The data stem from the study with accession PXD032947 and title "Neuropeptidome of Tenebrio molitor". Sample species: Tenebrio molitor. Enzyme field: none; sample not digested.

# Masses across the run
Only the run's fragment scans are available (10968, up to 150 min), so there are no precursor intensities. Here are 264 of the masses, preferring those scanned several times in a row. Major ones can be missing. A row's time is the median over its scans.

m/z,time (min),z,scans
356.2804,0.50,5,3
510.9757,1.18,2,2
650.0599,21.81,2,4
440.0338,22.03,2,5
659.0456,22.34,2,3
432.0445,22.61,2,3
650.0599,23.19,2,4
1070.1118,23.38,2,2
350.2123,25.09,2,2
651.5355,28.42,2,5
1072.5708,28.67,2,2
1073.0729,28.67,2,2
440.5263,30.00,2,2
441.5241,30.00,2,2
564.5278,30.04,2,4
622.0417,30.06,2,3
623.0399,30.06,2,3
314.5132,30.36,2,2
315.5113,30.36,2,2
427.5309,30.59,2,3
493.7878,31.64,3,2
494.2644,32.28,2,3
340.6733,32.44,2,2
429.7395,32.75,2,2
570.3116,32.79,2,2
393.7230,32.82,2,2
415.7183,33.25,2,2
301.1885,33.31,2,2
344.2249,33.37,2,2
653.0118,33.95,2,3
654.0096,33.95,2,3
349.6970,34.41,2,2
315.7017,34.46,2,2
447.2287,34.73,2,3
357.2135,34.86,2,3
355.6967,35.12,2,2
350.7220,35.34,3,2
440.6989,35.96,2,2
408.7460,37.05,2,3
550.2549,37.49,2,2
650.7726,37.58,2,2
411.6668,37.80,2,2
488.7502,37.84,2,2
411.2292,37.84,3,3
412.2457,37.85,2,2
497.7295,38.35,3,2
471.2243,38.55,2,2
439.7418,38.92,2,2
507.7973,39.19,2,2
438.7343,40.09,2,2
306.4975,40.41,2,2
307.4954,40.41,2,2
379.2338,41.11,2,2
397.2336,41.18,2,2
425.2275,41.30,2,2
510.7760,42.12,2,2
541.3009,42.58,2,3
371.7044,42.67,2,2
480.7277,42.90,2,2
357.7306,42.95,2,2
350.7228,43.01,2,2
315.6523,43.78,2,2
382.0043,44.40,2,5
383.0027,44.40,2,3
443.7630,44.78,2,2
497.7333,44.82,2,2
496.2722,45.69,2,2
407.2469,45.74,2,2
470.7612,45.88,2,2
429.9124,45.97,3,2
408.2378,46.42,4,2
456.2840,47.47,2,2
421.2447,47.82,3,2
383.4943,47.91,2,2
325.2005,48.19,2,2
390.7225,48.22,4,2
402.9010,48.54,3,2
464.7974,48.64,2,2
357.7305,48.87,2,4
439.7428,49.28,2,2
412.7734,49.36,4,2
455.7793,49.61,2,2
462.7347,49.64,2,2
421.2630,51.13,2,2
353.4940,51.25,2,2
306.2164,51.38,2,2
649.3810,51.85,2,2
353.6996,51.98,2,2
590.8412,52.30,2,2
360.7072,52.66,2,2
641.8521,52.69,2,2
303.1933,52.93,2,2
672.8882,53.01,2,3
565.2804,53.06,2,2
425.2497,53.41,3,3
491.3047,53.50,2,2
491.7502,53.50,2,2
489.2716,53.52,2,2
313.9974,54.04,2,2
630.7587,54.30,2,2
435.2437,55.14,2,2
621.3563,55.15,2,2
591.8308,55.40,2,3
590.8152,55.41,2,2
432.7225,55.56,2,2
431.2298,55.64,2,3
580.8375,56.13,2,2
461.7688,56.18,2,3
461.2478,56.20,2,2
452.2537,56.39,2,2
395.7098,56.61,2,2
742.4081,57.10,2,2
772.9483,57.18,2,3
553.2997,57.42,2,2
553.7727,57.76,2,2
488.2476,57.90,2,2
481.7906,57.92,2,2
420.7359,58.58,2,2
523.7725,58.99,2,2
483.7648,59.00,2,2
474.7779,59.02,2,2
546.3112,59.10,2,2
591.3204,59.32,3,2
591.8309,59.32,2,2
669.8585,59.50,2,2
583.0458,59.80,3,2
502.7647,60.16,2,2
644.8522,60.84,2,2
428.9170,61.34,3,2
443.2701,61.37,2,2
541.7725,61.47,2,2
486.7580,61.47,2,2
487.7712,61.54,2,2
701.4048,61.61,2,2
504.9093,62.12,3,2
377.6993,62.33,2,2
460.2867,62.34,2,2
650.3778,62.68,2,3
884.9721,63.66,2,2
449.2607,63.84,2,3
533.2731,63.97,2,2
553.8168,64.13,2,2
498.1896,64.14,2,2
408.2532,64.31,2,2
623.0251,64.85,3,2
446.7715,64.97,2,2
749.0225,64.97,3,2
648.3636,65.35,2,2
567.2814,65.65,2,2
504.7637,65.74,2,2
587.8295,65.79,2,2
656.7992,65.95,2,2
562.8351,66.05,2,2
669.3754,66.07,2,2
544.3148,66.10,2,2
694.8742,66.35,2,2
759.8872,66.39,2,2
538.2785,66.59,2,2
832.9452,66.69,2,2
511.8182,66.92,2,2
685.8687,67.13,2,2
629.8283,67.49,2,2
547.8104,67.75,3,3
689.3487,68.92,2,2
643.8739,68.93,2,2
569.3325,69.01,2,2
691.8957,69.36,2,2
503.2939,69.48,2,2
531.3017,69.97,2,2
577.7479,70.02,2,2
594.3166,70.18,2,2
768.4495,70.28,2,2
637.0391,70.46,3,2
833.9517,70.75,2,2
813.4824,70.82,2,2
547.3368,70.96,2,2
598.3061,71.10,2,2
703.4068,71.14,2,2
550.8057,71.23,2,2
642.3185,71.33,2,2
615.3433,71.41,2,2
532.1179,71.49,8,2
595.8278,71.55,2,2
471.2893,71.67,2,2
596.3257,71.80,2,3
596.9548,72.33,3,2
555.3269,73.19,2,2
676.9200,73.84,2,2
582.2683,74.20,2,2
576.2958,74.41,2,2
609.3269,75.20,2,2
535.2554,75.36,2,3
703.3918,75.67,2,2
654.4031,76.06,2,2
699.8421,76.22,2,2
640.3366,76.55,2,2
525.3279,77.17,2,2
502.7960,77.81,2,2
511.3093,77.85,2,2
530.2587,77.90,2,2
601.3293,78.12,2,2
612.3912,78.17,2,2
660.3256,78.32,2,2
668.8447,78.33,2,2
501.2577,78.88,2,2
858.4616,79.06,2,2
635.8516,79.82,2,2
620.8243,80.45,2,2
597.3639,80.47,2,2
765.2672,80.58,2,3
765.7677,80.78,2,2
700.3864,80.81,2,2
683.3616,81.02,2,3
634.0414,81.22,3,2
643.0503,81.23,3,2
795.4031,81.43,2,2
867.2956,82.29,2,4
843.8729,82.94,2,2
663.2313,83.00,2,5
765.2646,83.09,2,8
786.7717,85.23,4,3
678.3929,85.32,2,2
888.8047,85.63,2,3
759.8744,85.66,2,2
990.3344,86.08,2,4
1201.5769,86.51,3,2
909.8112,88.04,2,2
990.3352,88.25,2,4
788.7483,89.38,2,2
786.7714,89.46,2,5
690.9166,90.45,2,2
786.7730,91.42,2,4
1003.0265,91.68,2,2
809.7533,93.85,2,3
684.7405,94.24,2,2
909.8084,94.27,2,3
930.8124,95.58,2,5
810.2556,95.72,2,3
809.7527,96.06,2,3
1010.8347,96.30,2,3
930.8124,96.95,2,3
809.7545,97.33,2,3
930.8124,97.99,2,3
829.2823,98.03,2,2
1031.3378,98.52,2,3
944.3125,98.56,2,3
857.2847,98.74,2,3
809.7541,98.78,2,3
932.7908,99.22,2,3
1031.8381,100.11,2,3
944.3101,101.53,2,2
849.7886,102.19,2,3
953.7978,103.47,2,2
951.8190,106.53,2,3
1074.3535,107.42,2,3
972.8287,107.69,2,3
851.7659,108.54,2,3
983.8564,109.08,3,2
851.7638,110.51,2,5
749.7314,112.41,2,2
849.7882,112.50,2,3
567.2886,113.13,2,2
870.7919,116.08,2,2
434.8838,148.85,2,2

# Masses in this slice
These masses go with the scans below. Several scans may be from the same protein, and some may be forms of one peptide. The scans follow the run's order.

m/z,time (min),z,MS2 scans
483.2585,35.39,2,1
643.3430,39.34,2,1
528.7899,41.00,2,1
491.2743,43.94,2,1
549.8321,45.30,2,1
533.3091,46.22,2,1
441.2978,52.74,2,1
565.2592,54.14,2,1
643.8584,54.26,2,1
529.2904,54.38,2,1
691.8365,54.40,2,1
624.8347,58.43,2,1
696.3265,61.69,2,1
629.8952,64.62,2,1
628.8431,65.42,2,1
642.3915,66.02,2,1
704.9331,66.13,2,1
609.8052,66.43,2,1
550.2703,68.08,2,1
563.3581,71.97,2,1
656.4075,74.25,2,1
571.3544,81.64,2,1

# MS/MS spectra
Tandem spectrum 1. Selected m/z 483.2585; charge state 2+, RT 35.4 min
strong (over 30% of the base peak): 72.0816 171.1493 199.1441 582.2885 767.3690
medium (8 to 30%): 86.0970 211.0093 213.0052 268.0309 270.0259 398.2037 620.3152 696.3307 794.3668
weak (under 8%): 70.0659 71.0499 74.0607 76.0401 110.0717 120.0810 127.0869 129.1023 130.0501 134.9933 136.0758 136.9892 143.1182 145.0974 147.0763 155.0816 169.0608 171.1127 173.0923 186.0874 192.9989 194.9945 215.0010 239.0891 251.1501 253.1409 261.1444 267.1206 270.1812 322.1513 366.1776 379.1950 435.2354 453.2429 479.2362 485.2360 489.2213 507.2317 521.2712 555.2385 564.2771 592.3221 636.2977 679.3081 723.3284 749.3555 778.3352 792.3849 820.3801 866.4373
What each peak is: [(70.0659, "P immonium"), (72.0816, "V immonium"), (86.0970, "L/I immonium"), (110.0717, "H immonium"), (130.0501, "y1-H2O"), (143.1182, "int VA-CO"), (171.1127, "int VA"), (171.1493, "a2"), (186.0874, "int AN"), (199.1441, "b2"), (251.1501, "int HL"), (261.1444, "y2"), (270.1812, "b3"), (322.1513, "int PSH"), (398.2037, "y3"), (435.2354, "int PSHL"), (485.2360, "y4"), (564.2771, "y5-H2O"), (582.2885, "y5"), (679.3081, "y6-NH3"), (696.3307, "y6"), (749.3555, "y7-H2O"), (767.3690, "y7"), (866.4373, "y8")]
Interpretation: VVANPSHLE [99%]

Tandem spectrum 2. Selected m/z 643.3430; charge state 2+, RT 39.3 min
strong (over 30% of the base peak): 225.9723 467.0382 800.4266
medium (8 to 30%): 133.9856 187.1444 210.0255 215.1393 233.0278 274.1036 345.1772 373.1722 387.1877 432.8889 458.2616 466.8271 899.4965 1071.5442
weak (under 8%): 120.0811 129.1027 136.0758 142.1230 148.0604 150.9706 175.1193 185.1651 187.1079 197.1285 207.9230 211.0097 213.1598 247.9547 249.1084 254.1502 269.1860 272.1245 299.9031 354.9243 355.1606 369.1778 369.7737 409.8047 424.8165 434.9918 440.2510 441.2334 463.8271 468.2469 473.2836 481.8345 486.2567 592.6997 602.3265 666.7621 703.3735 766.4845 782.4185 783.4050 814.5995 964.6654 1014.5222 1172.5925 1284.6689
What each peak is: [(175.1193, "y1"), (187.1444, "a2"), (197.1285, "b2-H2O"), (215.1393, "b2"), (254.1502, "b3-H2O"), (272.1245, "int GDV"), (274.1036, "int TGD"), (369.1778, "b4-H2O"), (373.1722, "int TGDV"), (387.1877, "b4"), (458.2616, "a5"), (468.2469, "b5-H2O"), (473.2836, "y4"), (486.2567, "b5"), (602.3265, "y5"), (703.3735, "y6"), (782.4185, "y7-H2O"), (783.4050, "y7-NH3"), (800.4266, "y7"), (899.4965, "y8"), (1014.5222, "y9"), (1071.5442, "y10"), (1172.5925, "y11")]
Interpretation: ITGDVPTEAQVR [99%]

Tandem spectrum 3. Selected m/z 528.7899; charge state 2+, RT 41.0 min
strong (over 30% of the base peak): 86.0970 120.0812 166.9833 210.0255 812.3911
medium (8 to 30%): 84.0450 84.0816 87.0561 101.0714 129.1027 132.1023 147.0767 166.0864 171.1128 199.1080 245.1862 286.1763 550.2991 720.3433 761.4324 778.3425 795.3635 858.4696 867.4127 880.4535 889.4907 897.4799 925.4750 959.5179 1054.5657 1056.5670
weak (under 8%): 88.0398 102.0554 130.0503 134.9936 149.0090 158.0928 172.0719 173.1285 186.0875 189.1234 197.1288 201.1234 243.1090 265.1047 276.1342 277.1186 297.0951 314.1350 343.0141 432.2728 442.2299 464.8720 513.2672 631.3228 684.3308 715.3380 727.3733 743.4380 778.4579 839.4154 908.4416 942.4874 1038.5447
What each peak is: [(84.0450, "Q-NH3 immonium"), (84.0816, "K-NH3 immonium"), (86.0970, "L/I immonium"), (87.0561, "N immonium"), (88.0398, "D immonium"), (101.0714, "Q immonium"), (132.1023, "y1"), (171.1128, "a2"), (199.1080, "b2"), (243.1090, "int AGN"), (245.1862, "y2"), (314.1350, "b3"), (442.2299, "b4"), (513.2672, "b5"), (684.3308, "b7"), (743.4380, "y7"), (795.3635, "b8-NH3"), (812.3911, "b8"), (858.4696, "y8"), (897.4799, "a9"), (908.4416, "b9-NH3"), (925.4750, "b9"), (942.4874, "y9-NH3"), (959.5179, "y9"), (1056.5670, "precursor")]
Interpretation: PTDKAGNQLL [99%]

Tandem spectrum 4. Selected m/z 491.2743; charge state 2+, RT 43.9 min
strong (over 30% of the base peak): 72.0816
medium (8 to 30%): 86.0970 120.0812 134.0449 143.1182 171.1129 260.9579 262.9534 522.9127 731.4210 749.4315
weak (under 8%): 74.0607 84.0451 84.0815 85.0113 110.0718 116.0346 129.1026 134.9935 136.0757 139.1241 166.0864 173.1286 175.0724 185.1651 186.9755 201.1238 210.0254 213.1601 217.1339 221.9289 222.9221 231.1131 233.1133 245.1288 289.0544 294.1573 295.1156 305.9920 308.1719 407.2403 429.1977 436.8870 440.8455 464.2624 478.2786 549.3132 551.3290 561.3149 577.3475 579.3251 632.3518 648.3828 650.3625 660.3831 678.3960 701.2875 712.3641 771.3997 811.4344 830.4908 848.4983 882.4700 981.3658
What each peak is: [(72.0816, "V immonium"), (74.0607, "T immonium"), (86.0970, "L/I immonium"), (110.0718, "H immonium"), (116.0346, "y1-H2O"), (134.0449, "y1"), (143.1182, "a2"), (171.1129, "b2"), (173.1286, "int TV-CO"), (201.1238, "int TV"), (233.1133, "y2"), (294.1573, "int VGH"), (308.1719, "int GHL"), (407.2403, "int VGHL"), (464.2624, "b5"), (577.3475, "b6"), (648.3828, "b7"), (712.3641, "y7"), (731.4210, "b8-H2O"), (749.4315, "b8"), (811.4344, "y8"), (830.4908, "b9-H2O"), (848.4983, "b9"), (882.4700, "y9")]
Interpretation: VAVGHLATVD [99%]

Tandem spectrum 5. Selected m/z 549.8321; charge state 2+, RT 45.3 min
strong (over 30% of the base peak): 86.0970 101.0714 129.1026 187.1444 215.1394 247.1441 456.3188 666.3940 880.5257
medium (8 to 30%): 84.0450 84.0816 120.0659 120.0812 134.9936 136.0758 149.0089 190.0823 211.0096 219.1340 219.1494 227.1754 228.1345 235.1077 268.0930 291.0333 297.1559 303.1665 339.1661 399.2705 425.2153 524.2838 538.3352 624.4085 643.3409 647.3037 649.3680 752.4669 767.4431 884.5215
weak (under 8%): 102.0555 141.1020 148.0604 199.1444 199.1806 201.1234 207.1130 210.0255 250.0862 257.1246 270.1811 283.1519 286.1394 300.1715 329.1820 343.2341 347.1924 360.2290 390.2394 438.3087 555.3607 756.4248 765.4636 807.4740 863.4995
What each peak is: [(84.0450, "Q-NH3 immonium"), (84.0816, "K-NH3 immonium"), (86.0970, "L/I immonium"), (101.0714, "Q immonium"), (102.0555, "y1-H2O"), (120.0659, "y1"), (187.1444, "a2"), (201.1234, "y2-H2O"), (215.1394, "b2"), (219.1340, "y2"), (228.1345, "int QV"), (257.1246, "int QQ"), (297.1559, "int PAQ"), (329.1820, "y3-H2O"), (343.2341, "b3"), (347.1924, "y3"), (425.2153, "int PAQQ"), (438.3087, "b4-H2O"), (456.3188, "b4"), (524.2838, "int PAQQV"), (624.4085, "b6"), (643.3409, "y6"), (752.4669, "b7"), (756.4248, "y7"), (863.4995, "b8-NH3"), (880.5257, "b8"), (884.5215, "y8")]
Interpretation: TIKIPAQQVT [99%]

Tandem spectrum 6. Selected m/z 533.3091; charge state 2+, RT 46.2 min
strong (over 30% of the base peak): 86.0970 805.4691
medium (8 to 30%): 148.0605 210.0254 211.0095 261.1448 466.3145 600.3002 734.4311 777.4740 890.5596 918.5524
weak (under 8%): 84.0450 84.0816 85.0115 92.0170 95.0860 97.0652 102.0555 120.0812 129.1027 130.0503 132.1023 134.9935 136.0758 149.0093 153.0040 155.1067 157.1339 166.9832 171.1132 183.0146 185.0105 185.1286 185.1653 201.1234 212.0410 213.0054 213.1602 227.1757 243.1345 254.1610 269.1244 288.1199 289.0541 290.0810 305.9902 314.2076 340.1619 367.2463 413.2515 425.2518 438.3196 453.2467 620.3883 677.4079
What each peak is: [(84.0450, "E-H2O immonium"), (86.0970, "L/I immonium"), (102.0555, "E immonium"), (130.0503, "y1-H2O"), (148.0605, "y1"), (157.1339, "int AI-CO"), (185.1286, "int AI"), (185.1653, "int LV-CO"), (213.1602, "int LV"), (243.1345, "y2-H2O"), (254.1610, "b2"), (261.1448, "y2"), (269.1244, "int PGGG"), (340.1619, "int PGGGA"), (367.2463, "b3"), (438.3196, "a4"), (453.2467, "int PGGGAI"), (466.3145, "b4"), (600.3002, "y7"), (620.3883, "b6"), (677.4079, "b7"), (734.4311, "b8"), (777.4740, "a9"), (805.4691, "b9"), (890.5596, "a10"), (918.5524, "b10")]
Interpretation: PRLVPGGGAIE [99%]

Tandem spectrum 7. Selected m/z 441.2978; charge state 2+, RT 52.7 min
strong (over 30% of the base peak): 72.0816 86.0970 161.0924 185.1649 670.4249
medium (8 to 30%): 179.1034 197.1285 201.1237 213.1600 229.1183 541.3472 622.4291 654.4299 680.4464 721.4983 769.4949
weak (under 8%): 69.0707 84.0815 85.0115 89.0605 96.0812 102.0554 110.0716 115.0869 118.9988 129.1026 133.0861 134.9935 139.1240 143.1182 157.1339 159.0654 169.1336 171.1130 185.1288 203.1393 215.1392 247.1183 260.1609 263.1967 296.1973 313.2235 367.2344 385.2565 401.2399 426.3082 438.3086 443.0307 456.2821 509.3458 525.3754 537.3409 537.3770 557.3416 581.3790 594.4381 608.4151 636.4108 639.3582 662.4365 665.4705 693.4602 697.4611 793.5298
What each peak is: [(72.0816, "V immonium"), (84.0815, "K-NH3 immonium"), (86.0970, "L/I immonium"), (143.1182, "int VA-CO"), (157.1339, "a2"), (161.0924, "y2"), (169.1336, "int PV-CO"), (171.1130, "int VA"), (185.1288, "b2"), (197.1285, "int PV"), (260.1609, "y3"), (296.1973, "b3-NH3"), (313.2235, "b3"), (367.2344, "int PVVA"), (426.3082, "b4"), (438.3086, "int KLPV"), (456.2821, "y5"), (594.4381, "a6"), (622.4291, "b6"), (697.4611, "y7"), (721.4983, "b7")]
Interpretation: IAKLPVVAA [95%]

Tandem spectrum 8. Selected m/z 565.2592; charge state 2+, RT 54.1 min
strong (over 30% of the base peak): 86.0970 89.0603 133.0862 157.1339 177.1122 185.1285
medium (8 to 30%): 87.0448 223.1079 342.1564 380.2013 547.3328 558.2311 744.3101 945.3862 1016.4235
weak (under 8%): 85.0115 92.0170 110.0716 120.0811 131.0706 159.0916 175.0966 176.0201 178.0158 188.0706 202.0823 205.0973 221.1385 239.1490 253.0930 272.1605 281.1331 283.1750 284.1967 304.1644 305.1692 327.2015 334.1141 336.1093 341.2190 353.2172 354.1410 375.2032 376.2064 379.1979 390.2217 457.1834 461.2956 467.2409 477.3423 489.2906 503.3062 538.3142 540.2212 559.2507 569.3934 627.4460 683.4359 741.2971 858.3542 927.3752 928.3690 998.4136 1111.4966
What each peak is: [(86.0970, "L/I immonium"), (110.0716, "H immonium"), (157.1339, "a2"), (159.0916, "W immonium"), (185.1285, "b2"), (205.0973, "y1"), (272.1605, "b3"), (342.1564, "y2"), (354.1410, "int TDH"), (457.1834, "y3"), (540.2212, "y4-H2O"), (558.2311, "y4"), (744.3101, "y5"), (858.3542, "y6"), (927.3752, "y7-H2O"), (945.3862, "y7"), (998.4136, "y8-H2O"), (1016.4235, "y8")]
Interpretation: IASNWTDHW [99%]

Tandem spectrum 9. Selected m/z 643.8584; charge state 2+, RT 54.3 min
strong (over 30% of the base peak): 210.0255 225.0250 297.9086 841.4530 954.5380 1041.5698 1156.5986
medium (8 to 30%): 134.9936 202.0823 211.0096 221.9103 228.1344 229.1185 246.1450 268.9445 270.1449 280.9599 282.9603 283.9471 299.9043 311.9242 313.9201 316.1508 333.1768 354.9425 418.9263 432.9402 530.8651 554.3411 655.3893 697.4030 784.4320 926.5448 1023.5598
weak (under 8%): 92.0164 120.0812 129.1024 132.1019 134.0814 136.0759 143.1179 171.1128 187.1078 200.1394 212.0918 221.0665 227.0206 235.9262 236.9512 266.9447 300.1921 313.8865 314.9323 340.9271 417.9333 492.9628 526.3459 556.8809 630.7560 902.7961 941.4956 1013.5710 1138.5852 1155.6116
What each peak is: [(132.1019, "y1"), (143.1179, "a2"), (171.1128, "b2"), (228.1344, "y2-H2O"), (229.1185, "y2-NH3"), (246.1450, "y2"), (316.1508, "y3-NH3"), (333.1768, "y3"), (526.3459, "a5"), (554.3411, "b5"), (655.3893, "b6"), (784.4320, "b7"), (841.4530, "b8"), (926.5448, "a9"), (954.5380, "b9"), (1013.5710, "a10"), (1023.5598, "b10-H2O"), (1041.5698, "b10"), (1138.5852, "b11-NH3"), (1155.6116, "b11")]
Interpretation: VARNITEGLSNL [99%]

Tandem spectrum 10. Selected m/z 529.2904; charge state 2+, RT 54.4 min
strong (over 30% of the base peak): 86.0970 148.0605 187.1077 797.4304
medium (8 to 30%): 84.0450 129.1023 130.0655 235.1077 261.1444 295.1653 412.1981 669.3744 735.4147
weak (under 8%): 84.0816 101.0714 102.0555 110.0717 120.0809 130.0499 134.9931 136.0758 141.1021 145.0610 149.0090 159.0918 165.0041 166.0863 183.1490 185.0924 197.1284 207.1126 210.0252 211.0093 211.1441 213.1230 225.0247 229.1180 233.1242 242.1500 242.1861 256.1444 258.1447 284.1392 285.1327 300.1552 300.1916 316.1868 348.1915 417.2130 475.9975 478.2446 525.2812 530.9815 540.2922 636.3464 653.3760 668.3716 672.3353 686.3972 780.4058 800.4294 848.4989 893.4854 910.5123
What each peak is: [(84.0450, "E-H2O immonium"), (84.0816, "K-NH3 immonium"), (86.0970, "L/I immonium"), (101.0714, "Q immonium"), (102.0555, "E immonium"), (130.0499, "y1-H2O"), (145.0610, "b2"), (148.0605, "y1"), (159.0918, "W immonium"), (242.1500, "b5++"), (242.1861, "int LK"), (256.1444, "int PW-CO"), (258.1447, "b3"), (261.1444, "y2"), (284.1392, "int PW"), (412.1981, "int PWQ"), (525.2812, "int PWQL"), (540.2922, "int KPWQ"), (669.3744, "b6"), (672.3353, "y5"), (780.4058, "b7-NH3"), (797.4304, "b7"), (800.4294, "y6"), (893.4854, "b8-NH3"), (910.5123, "b8")]
Interpretation: SGLKPWQLE [99%]

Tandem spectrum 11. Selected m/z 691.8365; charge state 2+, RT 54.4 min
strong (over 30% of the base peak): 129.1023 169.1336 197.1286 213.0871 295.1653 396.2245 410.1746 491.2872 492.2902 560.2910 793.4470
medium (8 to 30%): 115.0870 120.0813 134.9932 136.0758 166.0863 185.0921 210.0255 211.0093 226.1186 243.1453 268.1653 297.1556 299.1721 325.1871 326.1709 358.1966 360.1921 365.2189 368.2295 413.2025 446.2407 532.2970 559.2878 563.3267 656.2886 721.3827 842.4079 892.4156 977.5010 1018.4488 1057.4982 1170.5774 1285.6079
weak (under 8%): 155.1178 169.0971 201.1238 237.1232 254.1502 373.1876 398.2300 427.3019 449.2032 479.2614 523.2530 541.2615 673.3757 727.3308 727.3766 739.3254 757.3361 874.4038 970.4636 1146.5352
What each peak is: [(120.0813, "F immonium"), (166.0863, "y1"), (185.0921, "a2"), (213.0871, "b2"), (237.1232, "y2"), (326.1709, "b3"), (365.2189, "y3"), (413.2025, "b4"), (479.2614, "y4"), (523.2530, "b5-H2O"), (541.2615, "b5"), (656.2886, "b6"), (727.3766, "y6"), (739.3254, "b7-H2O"), (757.3361, "b7"), (842.4079, "y7"), (970.4636, "y8"), (1018.4488, "b9"), (1057.4982, "y9"), (1146.5352, "b10"), (1170.5774, "y10"), (1285.6079, "y11")]
Interpretation: PDISQDTFNKAF [99%]

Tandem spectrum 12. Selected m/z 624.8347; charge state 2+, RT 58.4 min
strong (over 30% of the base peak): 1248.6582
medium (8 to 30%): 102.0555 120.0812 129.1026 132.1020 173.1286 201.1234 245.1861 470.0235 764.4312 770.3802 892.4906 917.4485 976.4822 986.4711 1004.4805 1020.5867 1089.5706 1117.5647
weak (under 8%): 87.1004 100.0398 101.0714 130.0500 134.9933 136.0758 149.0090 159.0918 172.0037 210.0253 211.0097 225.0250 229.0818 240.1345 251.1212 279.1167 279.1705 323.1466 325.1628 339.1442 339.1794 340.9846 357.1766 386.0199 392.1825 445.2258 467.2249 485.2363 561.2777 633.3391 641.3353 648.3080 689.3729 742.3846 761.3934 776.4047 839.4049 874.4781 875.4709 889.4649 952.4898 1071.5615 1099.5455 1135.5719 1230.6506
What each peak is: [(100.0398, "b1"), (101.0714, "Q immonium"), (102.0555, "E immonium"), (120.0812, "F immonium"), (132.1020, "y1"), (229.0818, "b2"), (245.1861, "y2"), (357.1766, "b3"), (467.2249, "b4-H2O"), (485.2363, "b4"), (561.2777, "int QREF"), (641.3353, "b5"), (742.3846, "a6"), (764.4312, "y6"), (770.3802, "b6"), (874.4781, "y7-H2O"), (875.4709, "y7-NH3"), (892.4906, "y7"), (917.4485, "b7"), (976.4822, "a8"), (986.4711, "b8-H2O"), (1004.4805, "b8"), (1020.5867, "y8"), (1089.5706, "a9"), (1099.5455, "b9-H2O"), (1117.5647, "b9"), (1248.6582, "precursor")]
Interpretation: (+42.01)-GEKQREFSLL [99%]

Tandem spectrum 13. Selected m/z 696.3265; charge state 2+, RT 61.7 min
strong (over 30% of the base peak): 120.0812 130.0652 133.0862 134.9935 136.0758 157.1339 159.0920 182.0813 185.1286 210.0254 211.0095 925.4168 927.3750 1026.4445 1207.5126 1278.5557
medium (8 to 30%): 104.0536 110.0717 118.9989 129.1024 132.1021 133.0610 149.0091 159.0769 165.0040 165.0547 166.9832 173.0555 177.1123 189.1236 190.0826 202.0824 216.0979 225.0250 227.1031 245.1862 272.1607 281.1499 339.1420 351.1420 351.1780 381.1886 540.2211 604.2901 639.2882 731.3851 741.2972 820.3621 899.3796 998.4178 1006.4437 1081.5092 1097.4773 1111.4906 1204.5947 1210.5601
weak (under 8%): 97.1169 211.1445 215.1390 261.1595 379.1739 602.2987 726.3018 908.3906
Compared with scan 8, this peptide measures about 262.13 Da heavier. The peaks in common include that scan's b2 and b3. Shifted by that mass: that scan's y2 to 604.2901 (y4 here), y4 to 820.3621 (y6 here), y5 to 1006.4437 (y7 here), y7 to 1207.5126 (y9 here), y8 to 1278.5557 (y10 here).
What each peak is: [(110.0717, "H immonium"), (136.0758, "Y immonium"), (157.1339, "a2"), (159.0769, "int AS"), (159.0920, "W immonium"), (182.0813, "y1"), (185.1286, "b2"), (202.0824, "int SN"), (272.1607, "b3"), (281.1499, "y2"), (540.2211, "int WTDH"), (604.2901, "y4"), (820.3621, "y6"), (908.3906, "b8-NH3"), (925.4168, "b8"), (1006.4437, "y7"), (1111.4906, "b9"), (1207.5126, "y9"), (1210.5601, "b10"), (1278.5557, "y10")]
Interpretation: IASNWTDHWVY [99%]

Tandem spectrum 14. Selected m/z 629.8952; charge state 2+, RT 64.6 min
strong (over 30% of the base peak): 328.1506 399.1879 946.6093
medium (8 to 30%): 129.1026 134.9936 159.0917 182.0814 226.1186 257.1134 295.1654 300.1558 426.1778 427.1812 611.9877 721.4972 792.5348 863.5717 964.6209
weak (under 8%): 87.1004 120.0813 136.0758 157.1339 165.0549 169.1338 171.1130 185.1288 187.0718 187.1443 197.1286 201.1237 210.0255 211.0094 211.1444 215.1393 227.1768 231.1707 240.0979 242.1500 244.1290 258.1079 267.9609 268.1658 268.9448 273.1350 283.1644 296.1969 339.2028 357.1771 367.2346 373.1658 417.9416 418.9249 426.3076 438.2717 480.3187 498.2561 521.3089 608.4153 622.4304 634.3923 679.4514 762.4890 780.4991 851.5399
Relative to scan 7, this peptide measures about 377.19 Da heavier. Shared peaks include that scan's b2, b4, b6 and b7.
What each peak is: [(136.0758, "Y immonium"), (157.1339, "a2"), (182.0814, "y1"), (185.1288, "b2"), (226.1186, "int AAT-H2O"), (242.1500, "int VAA"), (244.1290, "int AAT"), (295.1654, "y2"), (296.1969, "b3-NH3"), (367.2346, "int PVVA"), (426.3076, "b4"), (438.2717, "int PVVAA"), (622.4304, "b6"), (721.4972, "b7"), (792.5348, "b8"), (863.5717, "b9"), (946.6093, "b10-H2O"), (964.6209, "b10")]
Interpretation: IAKLPVVAATIY [99%]

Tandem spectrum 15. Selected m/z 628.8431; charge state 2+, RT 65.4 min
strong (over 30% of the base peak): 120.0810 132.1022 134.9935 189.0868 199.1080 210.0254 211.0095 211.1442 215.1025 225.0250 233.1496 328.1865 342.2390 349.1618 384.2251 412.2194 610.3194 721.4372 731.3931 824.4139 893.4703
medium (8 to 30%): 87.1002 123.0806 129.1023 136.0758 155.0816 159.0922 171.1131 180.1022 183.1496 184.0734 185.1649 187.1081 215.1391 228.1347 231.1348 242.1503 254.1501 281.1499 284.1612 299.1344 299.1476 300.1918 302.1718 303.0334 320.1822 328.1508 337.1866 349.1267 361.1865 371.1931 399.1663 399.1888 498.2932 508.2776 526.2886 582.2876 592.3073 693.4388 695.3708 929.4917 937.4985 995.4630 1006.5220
What each peak is: [(132.1022, "y1"), (187.1081, "a2"), (215.1025, "b2"), (215.1391, "y2-H2O"), (233.1496, "y2"), (299.1344, "int PSN"), (300.1918, "a3"), (302.1718, "y3-H2O"), (320.1822, "y3"), (328.1865, "b3"), (412.2194, "int PSNI"), (498.2932, "a5"), (508.2776, "b5-H2O"), (526.2886, "b5"), (610.3194, "int PTPSNI"), (731.3931, "y7"), (824.4139, "b8"), (929.4917, "y9"), (937.4985, "b9"), (1006.5220, "b10-H2O")]
Interpretation: VDLPTPSNISTL [99%]

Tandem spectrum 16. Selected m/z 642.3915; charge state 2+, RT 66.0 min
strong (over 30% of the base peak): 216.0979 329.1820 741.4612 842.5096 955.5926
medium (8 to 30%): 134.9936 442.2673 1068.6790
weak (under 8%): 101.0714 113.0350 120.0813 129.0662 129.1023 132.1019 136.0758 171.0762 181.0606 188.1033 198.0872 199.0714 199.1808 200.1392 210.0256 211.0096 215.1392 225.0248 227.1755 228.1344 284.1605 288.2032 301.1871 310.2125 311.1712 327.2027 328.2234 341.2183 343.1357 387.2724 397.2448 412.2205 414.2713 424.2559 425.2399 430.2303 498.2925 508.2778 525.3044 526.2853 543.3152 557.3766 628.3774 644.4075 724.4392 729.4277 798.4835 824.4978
What each peak is: [(132.1019, "y1"), (188.1033, "a2"), (198.0872, "b2-H2O"), (199.0714, "b2-NH3"), (199.1808, "int LI-CO"), (200.1392, "int NL-CO"), (215.1392, "int IT"), (216.0979, "b2"), (227.1755, "int LI"), (228.1344, "int NL"), (288.2032, "y2"), (301.1871, "a3"), (310.2125, "int LIT-H2O"), (311.1712, "b3-H2O"), (328.2234, "int LIT"), (329.1820, "b3"), (341.2183, "int NLI"), (387.2724, "y3"), (414.2713, "a4"), (424.2559, "b4-H2O"), (425.2399, "b4-NH3"), (442.2673, "b4"), (525.3044, "b5-H2O"), (526.2853, "b5-NH3"), (543.3152, "b5"), (557.3766, "y5"), (644.4075, "y6"), (724.4392, "y7-NH3"), (741.4612, "y7"), (824.4978, "y8-H2O"), (842.5096, "y8"), (955.5926, "y9"), (1068.6790, "y10")]
Interpretation: TNLITPSGIVRL [99%]

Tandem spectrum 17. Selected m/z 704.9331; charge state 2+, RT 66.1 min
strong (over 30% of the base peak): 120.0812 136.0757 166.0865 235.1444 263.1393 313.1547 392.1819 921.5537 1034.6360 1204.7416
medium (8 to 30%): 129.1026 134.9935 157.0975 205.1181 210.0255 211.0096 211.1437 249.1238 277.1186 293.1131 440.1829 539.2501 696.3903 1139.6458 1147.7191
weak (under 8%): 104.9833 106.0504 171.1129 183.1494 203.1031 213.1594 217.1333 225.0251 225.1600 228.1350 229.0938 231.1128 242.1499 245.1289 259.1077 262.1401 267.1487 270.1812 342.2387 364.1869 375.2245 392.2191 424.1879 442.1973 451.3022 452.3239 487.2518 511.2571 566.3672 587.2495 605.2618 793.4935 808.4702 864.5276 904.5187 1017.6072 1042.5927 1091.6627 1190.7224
What each peak is: [(106.0504, "y1"), (205.1181, "y2"), (228.1350, "int GGI"), (229.0938, "int NGG"), (242.1499, "int GIA"), (262.1401, "y3"), (270.1812, "int IGV"), (375.2245, "y4"), (452.3239, "b4"), (566.3672, "b5"), (793.4935, "b8"), (864.5276, "b9"), (904.5187, "b10-NH3"), (921.5537, "b10"), (1017.6072, "b11-NH3"), (1034.6360, "b11"), (1147.7191, "b12"), (1204.7416, "b13")]
Interpretation: PKIINGGIAGIIGVS [99%]

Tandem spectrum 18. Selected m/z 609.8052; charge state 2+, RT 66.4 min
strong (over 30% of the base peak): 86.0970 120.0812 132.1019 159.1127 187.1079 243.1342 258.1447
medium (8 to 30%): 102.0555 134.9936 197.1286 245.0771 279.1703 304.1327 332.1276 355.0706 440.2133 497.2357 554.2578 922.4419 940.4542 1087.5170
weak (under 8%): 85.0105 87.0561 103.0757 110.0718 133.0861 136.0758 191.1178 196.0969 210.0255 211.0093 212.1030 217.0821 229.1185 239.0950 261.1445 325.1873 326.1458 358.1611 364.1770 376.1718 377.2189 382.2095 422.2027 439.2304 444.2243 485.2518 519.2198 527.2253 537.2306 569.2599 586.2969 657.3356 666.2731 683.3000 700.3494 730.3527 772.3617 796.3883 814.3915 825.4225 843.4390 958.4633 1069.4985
What each peak is: [(86.0970, "L/I immonium"), (87.0561, "N immonium"), (102.0555, "E immonium"), (120.0812, "F immonium"), (132.1019, "y1"), (159.1127, "a2"), (187.1079, "b2"), (212.1030, "int PN"), (217.0821, "int DE-CO"), (229.1185, "int LD"), (243.1342, "y2-H2O"), (245.0771, "int DE"), (258.1447, "b3"), (261.1445, "y2"), (325.1873, "int PNL"), (326.1458, "int GGPN"), (358.1611, "y3-H2O"), (376.1718, "y3"), (382.2095, "int GPNL"), (440.2133, "int PNLD"), (444.2243, "b5-H2O"), (569.2599, "int PNLDE"), (700.3494, "y6"), (730.3527, "b8"), (796.3883, "y8-H2O"), (814.3915, "y8"), (825.4225, "b9-H2O"), (843.4390, "b9"), (940.4542, "b10-H2O"), (958.4633, "b10"), (1069.4985, "b11-H2O")]
Interpretation: SVAFGGPNLDEL [99%]

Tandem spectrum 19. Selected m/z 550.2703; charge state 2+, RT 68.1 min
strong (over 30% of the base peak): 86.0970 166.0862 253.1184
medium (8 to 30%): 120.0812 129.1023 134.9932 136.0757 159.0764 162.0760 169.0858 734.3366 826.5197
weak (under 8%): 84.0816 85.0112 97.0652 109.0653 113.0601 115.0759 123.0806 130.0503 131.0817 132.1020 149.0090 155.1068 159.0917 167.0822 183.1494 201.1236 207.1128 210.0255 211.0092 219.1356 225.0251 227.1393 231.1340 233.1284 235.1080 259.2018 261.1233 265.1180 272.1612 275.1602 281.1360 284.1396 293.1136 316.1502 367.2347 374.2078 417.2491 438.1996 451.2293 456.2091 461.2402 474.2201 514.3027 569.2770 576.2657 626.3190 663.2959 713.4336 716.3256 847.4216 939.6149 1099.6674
What each peak is: [(86.0970, "L/I immonium"), (120.0812, "F immonium"), (131.0817, "a2"), (136.0757, "Y immonium"), (159.0764, "b2"), (166.0862, "y1"), (201.1236, "int LS"), (233.1284, "int PY-CO"), (235.1080, "y2-H2O"), (253.1184, "y2"), (261.1233, "int PY"), (272.1612, "b3"), (316.1502, "int LSD"), (374.2078, "int PYL"), (456.2091, "b5-H2O"), (461.2402, "int PYLS"), (474.2201, "b5"), (626.3190, "y5"), (716.3256, "b7-H2O"), (734.3366, "b7"), (847.4216, "b8")]
Interpretation: SALSDPYLSF [95%]

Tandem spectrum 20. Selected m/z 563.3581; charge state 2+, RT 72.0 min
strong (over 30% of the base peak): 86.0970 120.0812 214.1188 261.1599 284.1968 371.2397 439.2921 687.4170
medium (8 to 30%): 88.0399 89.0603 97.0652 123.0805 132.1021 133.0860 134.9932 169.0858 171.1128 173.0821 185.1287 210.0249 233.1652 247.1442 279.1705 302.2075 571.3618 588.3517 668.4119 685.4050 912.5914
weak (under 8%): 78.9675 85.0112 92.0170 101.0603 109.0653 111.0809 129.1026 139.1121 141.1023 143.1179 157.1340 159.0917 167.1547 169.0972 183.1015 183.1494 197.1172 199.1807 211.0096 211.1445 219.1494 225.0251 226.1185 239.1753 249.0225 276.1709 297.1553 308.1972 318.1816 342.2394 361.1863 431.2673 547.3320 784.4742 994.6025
What each peak is: [(86.0970, "L/I immonium"), (120.0812, "F immonium"), (132.1021, "y1"), (214.1188, "b2"), (308.1972, "int PPI"), (342.2394, "y3"), (361.1863, "b3"), (439.2921, "y4"), (588.3517, "b5"), (687.4170, "b6"), (784.4742, "b7"), (912.5914, "y8"), (994.6025, "b9")]
Interpretation: NVFKVVPPIL [95%]

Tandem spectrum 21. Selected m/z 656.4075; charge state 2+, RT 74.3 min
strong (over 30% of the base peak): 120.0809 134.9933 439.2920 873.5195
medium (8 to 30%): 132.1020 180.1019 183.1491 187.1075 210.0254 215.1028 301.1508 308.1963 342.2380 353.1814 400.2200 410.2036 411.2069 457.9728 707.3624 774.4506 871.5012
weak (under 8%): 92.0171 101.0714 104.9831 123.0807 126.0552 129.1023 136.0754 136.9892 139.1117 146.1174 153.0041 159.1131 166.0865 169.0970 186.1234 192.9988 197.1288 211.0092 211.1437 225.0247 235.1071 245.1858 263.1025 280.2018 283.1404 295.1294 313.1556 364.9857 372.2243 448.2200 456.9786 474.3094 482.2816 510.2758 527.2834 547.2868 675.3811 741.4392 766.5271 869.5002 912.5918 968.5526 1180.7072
Relative to scan 20, this peptide measures about 186.10 Da heavier. Recurring here: that scan's y1, y3, y4 and y8. Moved by the same mass: scan 20's b2 to 400.2200 (b4 here), b3 to 547.2868 (b5 here), b5 to 774.4506 (b7 here), b6 to 873.5195 (b8 here), b9 to 1180.7072 (b11 here).
What each peak is: [(120.0809, "F immonium"), (132.1020, "y1"), (159.1131, "a2"), (169.0970, "b2-H2O"), (183.1491, "int PI-CO"), (187.1075, "b2"), (197.1288, "int VP"), (211.1437, "int PI"), (245.1858, "y2"), (283.1404, "b3-H2O"), (301.1508, "b3"), (308.1963, "int PPI"), (342.2380, "y3"), (372.2243, "a4"), (400.2200, "b4"), (439.2920, "y4"), (448.2200, "int SNVF"), (474.3094, "int VFKV"), (547.2868, "b5"), (675.3811, "b6"), (774.4506, "b7"), (873.5195, "b8"), (912.5918, "y8"), (1180.7072, "b11")]
Interpretation: VSNVFKVVPPIL [99%]

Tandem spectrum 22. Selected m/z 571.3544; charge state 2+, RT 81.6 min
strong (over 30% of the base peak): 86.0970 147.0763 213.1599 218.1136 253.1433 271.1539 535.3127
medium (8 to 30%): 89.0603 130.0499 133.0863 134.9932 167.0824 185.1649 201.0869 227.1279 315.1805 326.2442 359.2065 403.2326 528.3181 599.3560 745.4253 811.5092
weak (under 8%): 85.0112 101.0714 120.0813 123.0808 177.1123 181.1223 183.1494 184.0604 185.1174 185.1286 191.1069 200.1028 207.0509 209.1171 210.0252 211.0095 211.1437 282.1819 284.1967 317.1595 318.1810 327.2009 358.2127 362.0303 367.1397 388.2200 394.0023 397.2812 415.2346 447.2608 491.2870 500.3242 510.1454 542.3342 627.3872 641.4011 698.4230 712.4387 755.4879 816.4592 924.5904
What each peak is: [(86.0970, "L/I immonium"), (101.0714, "Q immonium"), (120.0813, "F immonium"), (130.0499, "y1-NH3"), (147.0763, "y1"), (185.1649, "a2"), (200.1028, "y2-H2O"), (201.0869, "y2-NH3"), (213.1599, "b2"), (218.1136, "y2"), (282.1819, "int IAP"), (284.1967, "int VIA"), (318.1810, "int LFG"), (326.2442, "b3"), (358.2127, "int PLF"), (388.2200, "y4"), (397.2812, "b4"), (415.2346, "int PLFG"), (528.3181, "int PLFGI"), (599.3560, "int PLFGIA"), (745.4253, "y7"), (811.5092, "b8"), (816.4592, "y8"), (924.5904, "b9")]
Interpretation: IVIAPLFGIAQ [98%]

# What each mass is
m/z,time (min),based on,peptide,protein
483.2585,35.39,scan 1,VVANPSHLE,DNA-directed RNA polymerase subunit beta (A0A8J6GZ05)
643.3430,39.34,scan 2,ITGDVPTEAQVR,Citrate synthase (A0A8J6LGA6)
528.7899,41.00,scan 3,PTDKAGNQLL,Catalase core domain-containing protein (A0A8J6H8U8)
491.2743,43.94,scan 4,VAVGHLATVD,Aquaporin 1 (A0A1Y0AWM5)
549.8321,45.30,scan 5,TIKIPAQQVT,Regucalcin (A0A8J6HCQ4)
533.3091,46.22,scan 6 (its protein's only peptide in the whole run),PRLVPGGGAIE,T-complex protein 1 subunit gamma (A0A8J6L8R5) (rests on one peptide)
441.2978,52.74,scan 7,IAKLPVVAA,Citrate synthase (A0A8J6LGA6)
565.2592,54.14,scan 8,IASNWTDHW,Aquaporin 1 (A0A1Y0AWM5)
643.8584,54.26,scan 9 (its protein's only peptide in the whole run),VARNITEGLSNL,Solute carrier family 12 member 6 (A0A8J6LL62) (rests on one peptide)
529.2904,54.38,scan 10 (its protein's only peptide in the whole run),SGLKPWQLE,Uncharacterized protein (A0A8J6H816) (rests on one peptide)
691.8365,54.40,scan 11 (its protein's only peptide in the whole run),PDISQDTFNKAF,26S proteasome non-ATPase regulatory subunit 7 (A0A8J6HDL4) (rests on one peptide)
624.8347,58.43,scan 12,(+42.01)-GEKQREFSLL,Mitochondrial glutamate carrier 2 (A0A8J6HFL7)
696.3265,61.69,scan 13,IASNWTDHWVY,Aquaporin 1 (A0A1Y0AWM5)
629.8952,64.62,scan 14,IAKLPVVAATIY,Citrate synthase (A0A8J6LGA6)
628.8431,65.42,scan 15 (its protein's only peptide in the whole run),VDLPTPSNISTL,CYTB (rests on one peptide)
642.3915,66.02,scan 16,TNLITPSGIVRL,Tropomodulin (A0A8J6HLL3)
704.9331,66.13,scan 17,PKIINGGIAGIIGVS,Mitochondrial glutamate carrier 2 (A0A8J6HFL7)
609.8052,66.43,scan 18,SVAFGGPNLDEL,Regucalcin (A0A8J6HCQ4)
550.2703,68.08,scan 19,SALSDPYLSF,Citrate synthase (A0A8J6LGA6)
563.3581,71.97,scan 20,NVFKVVPPIL,Citrate synthase (A0A8J6LGA6)
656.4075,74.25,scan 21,VSNVFKVVPPIL,Citrate synthase (A0A8J6LGA6)
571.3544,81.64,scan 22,IVIAPLFGIAQ,Mitochondrial glutamate carrier 2 (A0A8J6HFL7)

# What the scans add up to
- Scans 2, 7, 14, 19, 20 and 21: 6 peptides of Citrate synthase (GEV33_010888, A0A8J6LGA6). These scans cover residues 182-193, 264-275, 338-347 and 435-446 of its 522 residues.
- Scans 4, 8 and 13: 3 peptides of Aquaporin 1 (A0A1Y0AWM5). These scans cover residues 179-188 and 205-215 of its 271 residues.
- Scans 5 and 18: 2 peptides of Regucalcin (GEV33_010963, A0A8J6HCQ4). These scans cover residues 906-917 and 2314-2323 of its 2665 residues.
- Scans 12, 17 and 22: 3 peptides of Mitochondrial glutamate carrier 2 (GEV33_004891, A0A8J6HFL7). These scans cover residues 2-26 and 283-293 of its 309 residues.